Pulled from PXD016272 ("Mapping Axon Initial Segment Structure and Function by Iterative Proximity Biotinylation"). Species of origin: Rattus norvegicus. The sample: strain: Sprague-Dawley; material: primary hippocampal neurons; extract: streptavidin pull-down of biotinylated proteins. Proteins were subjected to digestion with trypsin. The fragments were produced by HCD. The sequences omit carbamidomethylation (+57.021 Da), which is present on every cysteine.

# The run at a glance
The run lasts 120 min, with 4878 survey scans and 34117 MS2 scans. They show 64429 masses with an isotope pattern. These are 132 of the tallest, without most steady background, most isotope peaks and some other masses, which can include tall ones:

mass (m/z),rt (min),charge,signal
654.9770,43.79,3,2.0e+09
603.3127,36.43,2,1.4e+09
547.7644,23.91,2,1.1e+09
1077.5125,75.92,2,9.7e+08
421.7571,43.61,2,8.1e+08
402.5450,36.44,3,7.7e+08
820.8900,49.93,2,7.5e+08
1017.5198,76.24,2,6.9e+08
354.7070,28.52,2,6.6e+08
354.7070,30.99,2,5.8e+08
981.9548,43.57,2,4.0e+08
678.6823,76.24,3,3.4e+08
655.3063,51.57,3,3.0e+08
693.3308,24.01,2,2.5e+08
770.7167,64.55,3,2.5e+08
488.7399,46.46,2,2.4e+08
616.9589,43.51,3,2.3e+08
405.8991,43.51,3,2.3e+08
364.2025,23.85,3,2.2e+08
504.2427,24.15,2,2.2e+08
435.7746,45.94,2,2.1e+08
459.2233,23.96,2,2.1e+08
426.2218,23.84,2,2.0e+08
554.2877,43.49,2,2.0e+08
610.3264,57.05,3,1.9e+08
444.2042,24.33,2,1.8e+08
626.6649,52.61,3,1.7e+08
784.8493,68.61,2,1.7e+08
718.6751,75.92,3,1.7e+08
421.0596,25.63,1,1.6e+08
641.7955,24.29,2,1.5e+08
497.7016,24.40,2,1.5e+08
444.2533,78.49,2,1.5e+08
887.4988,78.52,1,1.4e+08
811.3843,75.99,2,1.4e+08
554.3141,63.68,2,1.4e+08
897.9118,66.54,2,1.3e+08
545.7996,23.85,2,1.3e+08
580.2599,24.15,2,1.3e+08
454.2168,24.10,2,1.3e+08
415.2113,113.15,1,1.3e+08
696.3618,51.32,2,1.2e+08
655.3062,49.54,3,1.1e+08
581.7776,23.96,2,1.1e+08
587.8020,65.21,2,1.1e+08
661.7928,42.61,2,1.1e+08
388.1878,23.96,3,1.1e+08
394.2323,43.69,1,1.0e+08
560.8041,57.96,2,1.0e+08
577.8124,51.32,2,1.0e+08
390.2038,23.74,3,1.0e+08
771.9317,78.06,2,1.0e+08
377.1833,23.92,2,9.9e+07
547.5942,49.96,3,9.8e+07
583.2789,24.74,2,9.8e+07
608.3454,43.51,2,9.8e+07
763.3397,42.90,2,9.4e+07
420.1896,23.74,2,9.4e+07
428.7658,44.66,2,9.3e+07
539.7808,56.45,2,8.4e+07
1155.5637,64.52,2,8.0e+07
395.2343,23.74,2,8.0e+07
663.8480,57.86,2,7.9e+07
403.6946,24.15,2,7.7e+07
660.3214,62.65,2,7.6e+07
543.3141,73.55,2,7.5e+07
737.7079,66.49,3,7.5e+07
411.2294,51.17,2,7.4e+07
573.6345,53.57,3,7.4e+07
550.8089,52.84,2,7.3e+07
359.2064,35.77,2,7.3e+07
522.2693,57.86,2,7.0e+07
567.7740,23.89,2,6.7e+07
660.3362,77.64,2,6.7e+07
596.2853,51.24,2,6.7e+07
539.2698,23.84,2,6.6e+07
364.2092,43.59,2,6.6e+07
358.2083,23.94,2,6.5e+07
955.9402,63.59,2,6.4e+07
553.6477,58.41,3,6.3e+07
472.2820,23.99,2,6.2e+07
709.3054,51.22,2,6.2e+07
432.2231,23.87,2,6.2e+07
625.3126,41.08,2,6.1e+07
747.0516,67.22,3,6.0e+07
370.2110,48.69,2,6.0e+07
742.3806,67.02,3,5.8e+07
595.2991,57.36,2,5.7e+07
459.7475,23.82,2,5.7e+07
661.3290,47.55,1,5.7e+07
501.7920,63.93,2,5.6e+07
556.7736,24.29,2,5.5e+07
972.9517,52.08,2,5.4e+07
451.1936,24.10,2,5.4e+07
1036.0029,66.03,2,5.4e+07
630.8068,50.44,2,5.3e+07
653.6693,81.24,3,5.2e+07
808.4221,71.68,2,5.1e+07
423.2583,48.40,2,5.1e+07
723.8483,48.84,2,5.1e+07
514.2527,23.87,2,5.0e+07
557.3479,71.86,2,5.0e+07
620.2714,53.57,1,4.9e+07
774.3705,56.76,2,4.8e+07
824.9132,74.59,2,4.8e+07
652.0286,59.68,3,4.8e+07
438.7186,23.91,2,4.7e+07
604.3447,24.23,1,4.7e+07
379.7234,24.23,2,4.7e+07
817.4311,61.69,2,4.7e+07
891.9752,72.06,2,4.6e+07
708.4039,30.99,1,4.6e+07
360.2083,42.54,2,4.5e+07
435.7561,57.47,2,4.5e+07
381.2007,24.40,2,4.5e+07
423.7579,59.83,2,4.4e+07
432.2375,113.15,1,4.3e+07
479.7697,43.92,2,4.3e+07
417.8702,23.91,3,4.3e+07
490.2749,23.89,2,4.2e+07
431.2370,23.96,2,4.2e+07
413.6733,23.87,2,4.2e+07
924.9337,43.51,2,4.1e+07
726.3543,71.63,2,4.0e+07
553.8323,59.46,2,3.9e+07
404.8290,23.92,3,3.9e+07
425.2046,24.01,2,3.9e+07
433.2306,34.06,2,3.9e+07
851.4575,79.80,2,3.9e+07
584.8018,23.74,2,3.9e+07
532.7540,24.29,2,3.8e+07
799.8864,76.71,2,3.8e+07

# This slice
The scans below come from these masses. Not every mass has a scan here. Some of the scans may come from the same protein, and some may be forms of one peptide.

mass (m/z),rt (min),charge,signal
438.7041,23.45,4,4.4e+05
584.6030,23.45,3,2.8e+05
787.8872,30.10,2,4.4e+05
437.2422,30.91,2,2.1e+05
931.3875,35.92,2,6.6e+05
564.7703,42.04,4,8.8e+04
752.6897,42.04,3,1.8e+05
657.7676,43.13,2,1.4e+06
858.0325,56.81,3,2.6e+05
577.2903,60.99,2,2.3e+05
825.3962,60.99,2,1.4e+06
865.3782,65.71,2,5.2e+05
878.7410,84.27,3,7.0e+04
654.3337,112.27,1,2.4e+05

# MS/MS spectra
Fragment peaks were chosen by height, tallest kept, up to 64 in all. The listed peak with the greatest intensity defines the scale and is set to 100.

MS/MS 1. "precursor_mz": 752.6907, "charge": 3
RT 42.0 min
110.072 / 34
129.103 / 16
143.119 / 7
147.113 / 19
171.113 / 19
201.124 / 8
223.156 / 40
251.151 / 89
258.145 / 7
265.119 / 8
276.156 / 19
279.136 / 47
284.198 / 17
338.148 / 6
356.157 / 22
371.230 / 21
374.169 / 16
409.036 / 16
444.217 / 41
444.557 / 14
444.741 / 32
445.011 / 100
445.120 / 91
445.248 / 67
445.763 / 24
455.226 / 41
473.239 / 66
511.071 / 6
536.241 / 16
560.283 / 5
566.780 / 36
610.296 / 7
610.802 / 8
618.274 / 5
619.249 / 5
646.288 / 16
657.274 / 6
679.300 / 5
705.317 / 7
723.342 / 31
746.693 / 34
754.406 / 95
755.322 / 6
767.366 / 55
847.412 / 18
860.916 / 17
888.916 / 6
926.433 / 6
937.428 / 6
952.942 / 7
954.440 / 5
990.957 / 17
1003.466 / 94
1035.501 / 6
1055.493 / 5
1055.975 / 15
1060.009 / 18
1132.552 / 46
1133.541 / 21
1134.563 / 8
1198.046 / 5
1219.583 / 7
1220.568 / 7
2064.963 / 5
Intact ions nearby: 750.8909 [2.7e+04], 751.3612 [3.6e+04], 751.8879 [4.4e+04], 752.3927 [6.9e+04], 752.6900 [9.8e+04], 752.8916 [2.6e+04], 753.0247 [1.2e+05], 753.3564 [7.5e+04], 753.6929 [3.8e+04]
Match: HLTQQDTRPAEQSLDMEEK, probability 99%
Protein: Band 4.1-like protein 1 (Epb41l1, Q9WTP0)
Ions assigned: 147.113 (y1) | 276.156 (y2) | 536.241 (y4) | 767.366 (y13(2+)) | 888.916 (y15(2+)) | 952.942 (y16(2+)) | 1003.466 (y17(2+)) | 1060.009 (y18(2+)) | 251.151 (b2) | 723.342 (b6) | 860.916 (b15(2+)) | 926.433 (b16(2+)) | 990.957 (b17(2+)) | 1055.493 (b18(2+)) | 129.103 (y1-18) | 258.145 (y2-18) | 374.169 (y6-17(2+)) | 223.156 (a2) | 746.693 (precursor-18(3+)) | 110.072 (imm. H)

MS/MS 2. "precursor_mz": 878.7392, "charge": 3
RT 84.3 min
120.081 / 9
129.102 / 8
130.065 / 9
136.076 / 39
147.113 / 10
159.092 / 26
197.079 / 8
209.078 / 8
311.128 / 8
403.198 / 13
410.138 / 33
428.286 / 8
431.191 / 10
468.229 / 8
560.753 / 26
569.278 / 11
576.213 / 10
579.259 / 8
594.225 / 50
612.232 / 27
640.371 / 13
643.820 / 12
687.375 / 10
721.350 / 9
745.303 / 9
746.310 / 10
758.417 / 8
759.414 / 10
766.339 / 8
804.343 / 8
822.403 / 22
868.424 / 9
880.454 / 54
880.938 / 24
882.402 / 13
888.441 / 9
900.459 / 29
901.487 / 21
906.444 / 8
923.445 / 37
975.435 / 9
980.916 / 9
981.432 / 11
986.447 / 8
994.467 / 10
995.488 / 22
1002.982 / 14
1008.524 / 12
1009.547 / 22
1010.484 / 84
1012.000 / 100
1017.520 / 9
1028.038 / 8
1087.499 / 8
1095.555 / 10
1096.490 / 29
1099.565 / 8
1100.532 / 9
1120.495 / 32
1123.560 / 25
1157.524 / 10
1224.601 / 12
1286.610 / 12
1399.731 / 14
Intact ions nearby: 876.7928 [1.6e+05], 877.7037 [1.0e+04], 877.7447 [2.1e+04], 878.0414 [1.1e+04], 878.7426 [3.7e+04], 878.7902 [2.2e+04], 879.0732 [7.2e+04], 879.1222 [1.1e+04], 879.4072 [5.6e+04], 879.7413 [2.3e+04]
Match: DFM(ox)TTPPCITTETISTTMENSLK, probability 90%
Protein: Band 4.1-like protein 1 (Epb41l1, Q9WTP0)
Ions assigned: 147.113 (y1) | 721.350 (y6) | 822.403 (y7) | 923.445 (y8) | 1010.484 (y9) | 1123.560 (y10) | 1224.601 (y11) | 1012.000 (y18(2+)) | 410.138 (b3) | 612.232 (b5) | 129.102 (y1-18) | 403.198 (y7-17(2+)) | 1002.982 (y18-18(2+)) | 594.225 (b5-18) | 468.229 (internal-PPCI) | 569.278 (internal-PPCIT) | 120.081 (imm. F)

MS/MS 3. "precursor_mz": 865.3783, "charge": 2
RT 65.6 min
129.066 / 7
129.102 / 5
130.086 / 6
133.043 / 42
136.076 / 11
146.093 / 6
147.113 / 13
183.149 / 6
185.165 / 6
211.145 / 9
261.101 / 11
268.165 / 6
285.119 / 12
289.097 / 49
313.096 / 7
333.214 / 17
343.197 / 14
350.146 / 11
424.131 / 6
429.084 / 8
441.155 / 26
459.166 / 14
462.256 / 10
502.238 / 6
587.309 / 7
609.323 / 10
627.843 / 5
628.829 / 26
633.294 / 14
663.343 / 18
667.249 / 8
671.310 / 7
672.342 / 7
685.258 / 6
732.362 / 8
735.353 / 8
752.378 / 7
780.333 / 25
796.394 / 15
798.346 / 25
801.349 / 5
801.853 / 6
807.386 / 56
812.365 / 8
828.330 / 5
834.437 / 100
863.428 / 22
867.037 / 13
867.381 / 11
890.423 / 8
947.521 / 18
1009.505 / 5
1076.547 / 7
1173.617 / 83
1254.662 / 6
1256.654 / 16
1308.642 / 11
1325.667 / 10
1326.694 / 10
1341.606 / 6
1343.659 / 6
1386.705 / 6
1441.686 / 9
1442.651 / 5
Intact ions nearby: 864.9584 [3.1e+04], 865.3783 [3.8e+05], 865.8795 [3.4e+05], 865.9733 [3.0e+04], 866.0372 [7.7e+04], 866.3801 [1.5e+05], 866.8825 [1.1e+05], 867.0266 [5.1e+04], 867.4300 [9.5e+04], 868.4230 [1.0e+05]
Match: GACST(ph)PELPQFESVK, probability 98%
Protein: Band 4.1-like protein 1 (Epb41l1, Q9WTP0)
Ions assigned: 147.113 (y1) | 333.214 (y3) | 462.256 (y4) | 609.323 (y5) | 834.437 (y7) | 947.521 (y8) | 1173.617 (y10) | 587.309 (y10(2+)) | 801.349 (y13(2+)) | 129.066 (b2) | 289.097 (b3) | 129.102 (y1-18) | 130.086 (y1-17) | 1256.654 (y11-98) | 628.829 (y11-98(2+)) | 672.342 (y12-98(2+)) | 459.166 (b5-98) | 685.258 (b7-98) | 798.346 (b8-98) | 261.101 (a3) | 183.149 (internal-LP-28) | 211.145 (internal-LP) | 429.084 (internal-CST(ph)) | 133.043 (imm. C(cam)) | 801.853 (y13(2+) isotope)

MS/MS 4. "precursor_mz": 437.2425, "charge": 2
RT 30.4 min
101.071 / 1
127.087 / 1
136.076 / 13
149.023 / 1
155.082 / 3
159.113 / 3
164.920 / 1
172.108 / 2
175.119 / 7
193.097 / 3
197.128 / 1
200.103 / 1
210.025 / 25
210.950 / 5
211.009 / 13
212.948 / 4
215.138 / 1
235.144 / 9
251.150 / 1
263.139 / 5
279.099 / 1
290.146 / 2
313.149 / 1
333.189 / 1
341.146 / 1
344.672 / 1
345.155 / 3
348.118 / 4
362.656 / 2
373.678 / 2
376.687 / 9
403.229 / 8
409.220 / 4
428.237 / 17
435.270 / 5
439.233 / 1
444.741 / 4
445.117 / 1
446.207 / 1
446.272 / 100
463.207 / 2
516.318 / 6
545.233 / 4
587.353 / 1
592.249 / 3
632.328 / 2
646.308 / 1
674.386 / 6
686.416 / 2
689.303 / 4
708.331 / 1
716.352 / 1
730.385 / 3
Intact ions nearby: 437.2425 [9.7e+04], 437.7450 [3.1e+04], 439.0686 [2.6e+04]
Match: QASALIDR, probability 95%
Protein: Band 4.1-like protein 1 (Epb41l1, Q9WTP0)
Ions assigned: 175.119 (y1) | 290.146 (y2) | 403.229 (y3) | 516.318 (y4) | 587.353 (y5) | 674.386 (y6) | 200.103 (b2) | 341.146 (b4-17) | 101.071 (a1) | 172.108 (a2) | 428.237 (precursor-18(2+))

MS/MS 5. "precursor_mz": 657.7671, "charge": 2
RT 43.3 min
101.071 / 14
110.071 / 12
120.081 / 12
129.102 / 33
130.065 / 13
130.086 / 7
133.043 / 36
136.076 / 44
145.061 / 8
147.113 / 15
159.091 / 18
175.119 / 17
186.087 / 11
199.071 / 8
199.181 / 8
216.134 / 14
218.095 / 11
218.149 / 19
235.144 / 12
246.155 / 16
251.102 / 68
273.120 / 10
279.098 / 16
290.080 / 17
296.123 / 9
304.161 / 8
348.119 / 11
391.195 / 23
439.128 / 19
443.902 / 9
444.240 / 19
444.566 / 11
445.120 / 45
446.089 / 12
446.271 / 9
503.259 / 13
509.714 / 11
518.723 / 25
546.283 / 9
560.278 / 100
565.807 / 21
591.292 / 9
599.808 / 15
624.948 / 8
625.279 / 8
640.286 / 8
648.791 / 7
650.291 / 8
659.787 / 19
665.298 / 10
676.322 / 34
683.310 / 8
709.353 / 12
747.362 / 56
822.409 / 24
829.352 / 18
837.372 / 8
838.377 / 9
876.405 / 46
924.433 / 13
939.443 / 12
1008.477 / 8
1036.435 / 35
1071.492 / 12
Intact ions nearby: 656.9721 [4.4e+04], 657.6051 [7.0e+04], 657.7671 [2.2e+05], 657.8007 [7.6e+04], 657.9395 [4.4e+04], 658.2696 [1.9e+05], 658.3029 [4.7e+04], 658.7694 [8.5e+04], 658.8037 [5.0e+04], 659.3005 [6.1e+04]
Match: DYCEADGLSER, probability 99%
Protein: Band 4.1-like protein 1 (Epb41l1, Q9WTP0)
Ions assigned: 175.119 (y1) | 304.161 (y2) | 391.195 (y3) | 676.322 (y6) | 747.362 (y7) | 876.405 (y8) | 1036.435 (y9) | 518.723 (y9(2+)) | 279.098 (b2) | 439.128 (b3) | 509.714 (y9-18(2+)) | 251.102 (a2) | 133.043 (imm. C(cam)) | 136.076 (imm. Y)

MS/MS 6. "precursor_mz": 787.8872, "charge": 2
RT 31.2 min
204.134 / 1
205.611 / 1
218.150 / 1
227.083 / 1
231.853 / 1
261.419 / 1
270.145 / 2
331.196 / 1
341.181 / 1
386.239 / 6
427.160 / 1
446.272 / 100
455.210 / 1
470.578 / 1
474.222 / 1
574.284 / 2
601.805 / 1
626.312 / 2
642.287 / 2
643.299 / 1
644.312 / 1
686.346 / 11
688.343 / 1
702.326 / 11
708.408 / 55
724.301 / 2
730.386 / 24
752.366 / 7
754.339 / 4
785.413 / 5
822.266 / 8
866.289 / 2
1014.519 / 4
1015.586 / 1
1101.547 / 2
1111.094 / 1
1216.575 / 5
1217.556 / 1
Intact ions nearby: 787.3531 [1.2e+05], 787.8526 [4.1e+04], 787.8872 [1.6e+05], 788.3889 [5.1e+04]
Match: VSTADSTQVDGGAPAAK, probability 90%
Protein: Band 4.1-like protein 1 (Epb41l1, Q9WTP0)
Ions assigned: 218.150 (y2) | 386.239 (y4) | 686.346 (y8) | 785.413 (y9) | 1014.519 (y11) | 1101.547 (y12) | 1216.575 (y13) | 644.312 (y14(2+)) | 474.222 (b5) | 270.145 (b3-18) | 341.181 (b4-18)

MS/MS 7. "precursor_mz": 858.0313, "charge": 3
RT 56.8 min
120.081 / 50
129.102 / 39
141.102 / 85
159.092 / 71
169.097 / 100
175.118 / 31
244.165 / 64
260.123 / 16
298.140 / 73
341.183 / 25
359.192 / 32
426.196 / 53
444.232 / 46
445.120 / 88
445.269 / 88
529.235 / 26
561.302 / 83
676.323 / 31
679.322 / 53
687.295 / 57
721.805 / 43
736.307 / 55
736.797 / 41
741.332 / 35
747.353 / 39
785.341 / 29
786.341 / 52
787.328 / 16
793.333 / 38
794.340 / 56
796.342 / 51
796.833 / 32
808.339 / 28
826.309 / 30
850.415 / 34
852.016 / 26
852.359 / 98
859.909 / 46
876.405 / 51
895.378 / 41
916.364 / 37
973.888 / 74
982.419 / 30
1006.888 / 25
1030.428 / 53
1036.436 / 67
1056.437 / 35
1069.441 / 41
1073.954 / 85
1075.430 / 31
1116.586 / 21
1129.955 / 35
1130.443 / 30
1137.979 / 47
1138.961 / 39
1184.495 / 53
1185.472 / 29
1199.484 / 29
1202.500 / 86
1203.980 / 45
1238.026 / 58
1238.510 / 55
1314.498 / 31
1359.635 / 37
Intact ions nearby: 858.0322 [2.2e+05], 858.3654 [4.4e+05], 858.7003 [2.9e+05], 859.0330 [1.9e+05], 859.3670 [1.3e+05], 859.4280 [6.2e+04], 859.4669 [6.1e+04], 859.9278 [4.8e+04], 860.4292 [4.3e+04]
Compared with scan 5, this peptide measures about 1257.55 Da heavier. The peaks in common include that scan's y1, y6, y7, y8 and y9.
Match: PAEQSLDMEEKDYCEADGLSER, probability 99%
Protein: Band 4.1-like protein 1 (Epb41l1, Q9WTP0)
Ions assigned: 175.118 (y1) | 561.302 (y5) | 676.323 (y6) | 747.353 (y7) | 876.405 (y8) | 1036.436 (y9) | 1199.484 (y10) | 721.805 (y12(2+)) | 786.341 (y13(2+)) | 916.364 (y15(2+)) | 973.888 (y16(2+)) | 1030.428 (y17(2+)) | 1073.954 (y18(2+)) | 1137.979 (y19(2+)) | 1202.500 (y20(2+)) | 1238.026 (y21(2+)) | 169.097 (b2) | 298.140 (b3) | 426.196 (b4) | 741.332 (b7) | 687.295 (b12(2+)) | 141.102 (a2) | 852.016 (precursor-18(3+)) | 852.359 (precursor-17(3+))

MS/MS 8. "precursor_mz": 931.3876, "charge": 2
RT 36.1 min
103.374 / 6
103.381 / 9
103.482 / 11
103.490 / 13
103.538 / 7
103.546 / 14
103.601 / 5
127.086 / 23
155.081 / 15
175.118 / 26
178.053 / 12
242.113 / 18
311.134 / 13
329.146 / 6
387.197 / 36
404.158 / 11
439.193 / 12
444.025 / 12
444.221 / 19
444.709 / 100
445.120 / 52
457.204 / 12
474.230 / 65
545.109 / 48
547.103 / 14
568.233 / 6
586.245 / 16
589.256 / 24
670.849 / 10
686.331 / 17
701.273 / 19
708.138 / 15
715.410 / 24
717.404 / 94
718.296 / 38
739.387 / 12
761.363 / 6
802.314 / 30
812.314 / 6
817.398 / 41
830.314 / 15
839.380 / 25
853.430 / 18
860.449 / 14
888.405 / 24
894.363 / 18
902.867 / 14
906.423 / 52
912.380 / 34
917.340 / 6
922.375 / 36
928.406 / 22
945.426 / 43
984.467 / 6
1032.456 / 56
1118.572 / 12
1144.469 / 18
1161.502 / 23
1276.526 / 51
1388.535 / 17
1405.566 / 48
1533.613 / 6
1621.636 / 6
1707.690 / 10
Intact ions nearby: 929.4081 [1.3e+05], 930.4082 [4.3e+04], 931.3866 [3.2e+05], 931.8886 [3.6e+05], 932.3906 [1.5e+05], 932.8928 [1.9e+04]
Match: GPSSQEDESGGIEDSPDR, probability 99%
Protein: Band 4.1-like protein 1 (Epb41l1, Q9WTP0)
Ions assigned: 175.118 (y1) | 387.197 (y3) | 474.230 (y4) | 589.256 (y5) | 718.296 (y6) | 888.405 (y8) | 945.426 (y9) | 1032.456 (y10) | 1161.502 (y11) | 1276.526 (y12) | 1405.566 (y13) | 1533.613 (y14) | 1707.690 (y16) | 902.867 (y17(2+)) | 155.081 (b2) | 242.113 (b3) | 329.146 (b4) | 457.204 (b5) | 586.245 (b6) | 701.273 (b7) | 830.314 (b8) | 917.340 (b9) | 1144.469 (b12) | 1388.535 (b14) | 928.406 (y9-17) | 802.314 (y15-17(2+)) | 894.363 (y17-17(2+)) | 311.134 (b4-18) | 439.193 (b5-18) | 568.233 (b6-18) | 127.086 (a2) | 922.375 (precursor-18(2+))

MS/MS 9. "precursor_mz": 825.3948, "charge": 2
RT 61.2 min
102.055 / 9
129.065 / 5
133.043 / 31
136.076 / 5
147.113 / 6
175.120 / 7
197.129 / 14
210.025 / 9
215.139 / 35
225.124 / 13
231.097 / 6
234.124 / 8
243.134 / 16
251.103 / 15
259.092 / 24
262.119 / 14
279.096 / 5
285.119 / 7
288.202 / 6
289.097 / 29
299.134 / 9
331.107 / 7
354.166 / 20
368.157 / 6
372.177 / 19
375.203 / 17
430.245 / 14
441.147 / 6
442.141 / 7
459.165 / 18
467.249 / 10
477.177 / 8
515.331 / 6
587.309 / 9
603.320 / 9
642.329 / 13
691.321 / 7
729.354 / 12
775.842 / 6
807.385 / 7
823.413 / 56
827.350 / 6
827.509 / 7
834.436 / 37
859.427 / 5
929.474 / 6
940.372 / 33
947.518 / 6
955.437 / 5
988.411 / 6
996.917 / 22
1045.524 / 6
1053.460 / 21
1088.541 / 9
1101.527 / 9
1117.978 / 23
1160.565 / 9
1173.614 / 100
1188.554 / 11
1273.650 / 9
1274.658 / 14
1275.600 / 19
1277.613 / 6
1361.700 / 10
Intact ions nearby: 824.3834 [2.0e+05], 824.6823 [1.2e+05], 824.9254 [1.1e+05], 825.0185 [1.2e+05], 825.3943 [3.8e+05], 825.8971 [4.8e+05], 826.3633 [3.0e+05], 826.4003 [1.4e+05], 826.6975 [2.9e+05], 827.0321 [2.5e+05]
Compared with scan 3, the neutral mass is about 79.97 Da lighter. The peaks in common include scan 3's b2, b3, y1, y7, y8, y10 and y10(2+).
Match: GACSTPELPQFESVK, probability 99%
Protein: Band 4.1-like protein 1 (Epb41l1, Q9WTP0)
Ions assigned: 147.113 (y1) | 834.436 (y7) | 947.518 (y8) | 1173.614 (y10) | 587.309 (y10(2+)) | 1274.658 (y11) | 1361.700 (y12) | 129.065 (b2) | 289.097 (b3) | 477.177 (b5) | 459.165 (b5-18) | 102.055 (imm. E) | 133.043 (imm. C(cam))
Another precursor seems to contribute: EELSSGDSLSPDPWK, 2+, precursor 823.88. Ions: 259.092 (b2) | 372.177 (b3) | 430.245 (y3) | 642.329 (y5) | 729.354 (y6) | 929.474 (y8) | 1101.527 (y10) | 1188.554 (y11)

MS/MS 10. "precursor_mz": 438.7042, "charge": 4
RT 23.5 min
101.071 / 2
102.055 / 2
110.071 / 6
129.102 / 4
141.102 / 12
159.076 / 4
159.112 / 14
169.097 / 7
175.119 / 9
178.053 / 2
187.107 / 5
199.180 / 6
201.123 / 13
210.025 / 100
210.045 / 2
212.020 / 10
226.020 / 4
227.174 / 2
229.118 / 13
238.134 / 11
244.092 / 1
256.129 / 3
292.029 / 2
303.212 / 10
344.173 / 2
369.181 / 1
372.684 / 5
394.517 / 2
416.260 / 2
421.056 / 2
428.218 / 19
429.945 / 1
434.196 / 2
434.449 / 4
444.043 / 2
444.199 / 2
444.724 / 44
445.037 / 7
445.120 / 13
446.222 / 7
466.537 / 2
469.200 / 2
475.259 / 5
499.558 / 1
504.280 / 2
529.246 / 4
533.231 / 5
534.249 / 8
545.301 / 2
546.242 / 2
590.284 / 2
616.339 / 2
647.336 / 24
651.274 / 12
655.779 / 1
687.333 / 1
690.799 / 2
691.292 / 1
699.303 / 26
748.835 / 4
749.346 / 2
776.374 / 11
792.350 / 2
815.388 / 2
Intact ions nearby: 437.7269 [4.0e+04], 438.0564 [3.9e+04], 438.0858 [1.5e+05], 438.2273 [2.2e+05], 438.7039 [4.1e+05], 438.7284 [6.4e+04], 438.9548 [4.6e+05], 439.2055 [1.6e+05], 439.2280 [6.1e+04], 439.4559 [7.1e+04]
Match: PASVSENHDAGPDGDKR, probability 99%
Protein: Band 4.1-like protein 1 (Epb41l1, Q9WTP0)
Ions assigned: 175.119 (y1) | 303.212 (y2) | 475.259 (y4) | 238.134 (y4(2+)) | 590.284 (y5) | 687.333 (y6) | 344.173 (y6(2+)) | 372.684 (y7(2+)) | 815.388 (y8) | 534.249 (y10(2+)) | 394.517 (y11(3+)) | 655.779 (y12(2+)) | 699.303 (y13(2+)) | 466.537 (y13(3+)) | 748.835 (y14(2+)) | 499.558 (y14(3+)) | 792.350 (y15(2+)) | 169.097 (b2) | 256.129 (b3) | 469.200 (b9(2+)) | 533.231 (b11(2+)) | 690.799 (y13-17(2+)) | 141.102 (a2) | 434.196 (precursor-18(4+)) | 434.449 (precursor-17(4+)) | 244.092 (internal-DAG) | 102.055 (imm. E) | 110.071 (imm. H)

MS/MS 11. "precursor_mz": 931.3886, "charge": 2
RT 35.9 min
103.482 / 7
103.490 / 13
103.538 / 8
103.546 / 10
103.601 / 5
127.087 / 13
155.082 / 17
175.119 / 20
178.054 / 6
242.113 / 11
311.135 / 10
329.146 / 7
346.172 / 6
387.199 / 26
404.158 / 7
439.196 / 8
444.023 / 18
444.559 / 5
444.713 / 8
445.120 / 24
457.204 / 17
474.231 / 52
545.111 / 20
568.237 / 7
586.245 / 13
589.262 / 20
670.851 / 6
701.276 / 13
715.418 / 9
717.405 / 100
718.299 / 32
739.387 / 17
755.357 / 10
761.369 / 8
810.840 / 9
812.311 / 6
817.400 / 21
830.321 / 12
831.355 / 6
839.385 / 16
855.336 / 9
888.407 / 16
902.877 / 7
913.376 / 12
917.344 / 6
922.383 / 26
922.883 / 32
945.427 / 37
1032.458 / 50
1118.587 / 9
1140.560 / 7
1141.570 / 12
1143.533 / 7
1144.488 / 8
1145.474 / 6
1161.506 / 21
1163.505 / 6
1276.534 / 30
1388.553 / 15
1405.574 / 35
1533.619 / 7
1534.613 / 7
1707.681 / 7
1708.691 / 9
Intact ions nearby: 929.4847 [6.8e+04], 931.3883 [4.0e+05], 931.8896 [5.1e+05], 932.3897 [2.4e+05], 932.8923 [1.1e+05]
The same precursor as scan 8 and at about the same time. Recurring here: scan 8's y9, y10, y11, y12, y13, y14, y16 and y17(2+).
Match: GPSSQEDESGGIEDSPDR, probability 99%
Protein: Band 4.1-like protein 1 (Epb41l1, Q9WTP0)
Ions assigned: 175.119 (y1) | 387.199 (y3) | 474.231 (y4) | 589.262 (y5) | 718.299 (y6) | 888.407 (y8) | 945.427 (y9) | 1032.458 (y10) | 1161.506 (y11) | 1276.534 (y12) | 1405.574 (y13) | 1533.619 (y14) | 810.840 (y15(2+)) | 1707.681 (y16) | 902.877 (y17(2+)) | 155.082 (b2) | 242.113 (b3) | 329.146 (b4) | 457.204 (b5) | 586.245 (b6) | 701.276 (b7) | 830.321 (b8) | 917.344 (b9) | 1144.488 (b12) | 1388.553 (b14) | 311.135 (b4-18) | 439.196 (b5-18) | 568.237 (b6-18) | 812.311 (b8-18) | 127.087 (a2) | 922.383 (precursor-18(2+)) | 922.883 (precursor-17(2+)) | 1534.613 (y14 isotope) | 1708.691 (y16 isotope)

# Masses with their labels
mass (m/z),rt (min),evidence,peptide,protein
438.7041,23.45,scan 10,PASVSENHDAGPDGDKR,Epb41l1
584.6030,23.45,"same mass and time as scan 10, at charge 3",PASVSENHDAGPDGDKR,Epb41l1
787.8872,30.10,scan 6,VSTADSTQVDGGAPAAK,Epb41l1
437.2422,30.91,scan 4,QASALIDR,Epb41l1
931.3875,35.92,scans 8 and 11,GPSSQEDESGGIEDSPDR,Epb41l1
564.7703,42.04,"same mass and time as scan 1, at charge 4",HLTQQDTRPAEQSLDMEEK,Epb41l1
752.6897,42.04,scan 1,HLTQQDTRPAEQSLDMEEK,Epb41l1
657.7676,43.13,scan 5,DYCEADGLSER,Epb41l1
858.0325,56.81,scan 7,PAEQSLDMEEKDYCEADGLSER,Epb41l1
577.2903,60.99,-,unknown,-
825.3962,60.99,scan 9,GACSTPELPQFESVK,Epb41l1
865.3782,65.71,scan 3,GACST(ph)PELPQFESVK,Epb41l1
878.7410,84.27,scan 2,DFM(ox)TTPPCITTETISTTMENSLK,Epb41l1
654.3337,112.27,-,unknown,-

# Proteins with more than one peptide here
- Scans 1, 2, 3, 4, 5, 6, 7, 8, 9, 10 and 11: 9 peptides of Band 4.1-like protein 1 (Epb41l1, Q9WTP0). These scans cover residues 48-77, 405-412, 439-455, 663-695 and 720-759 of its 879 residues.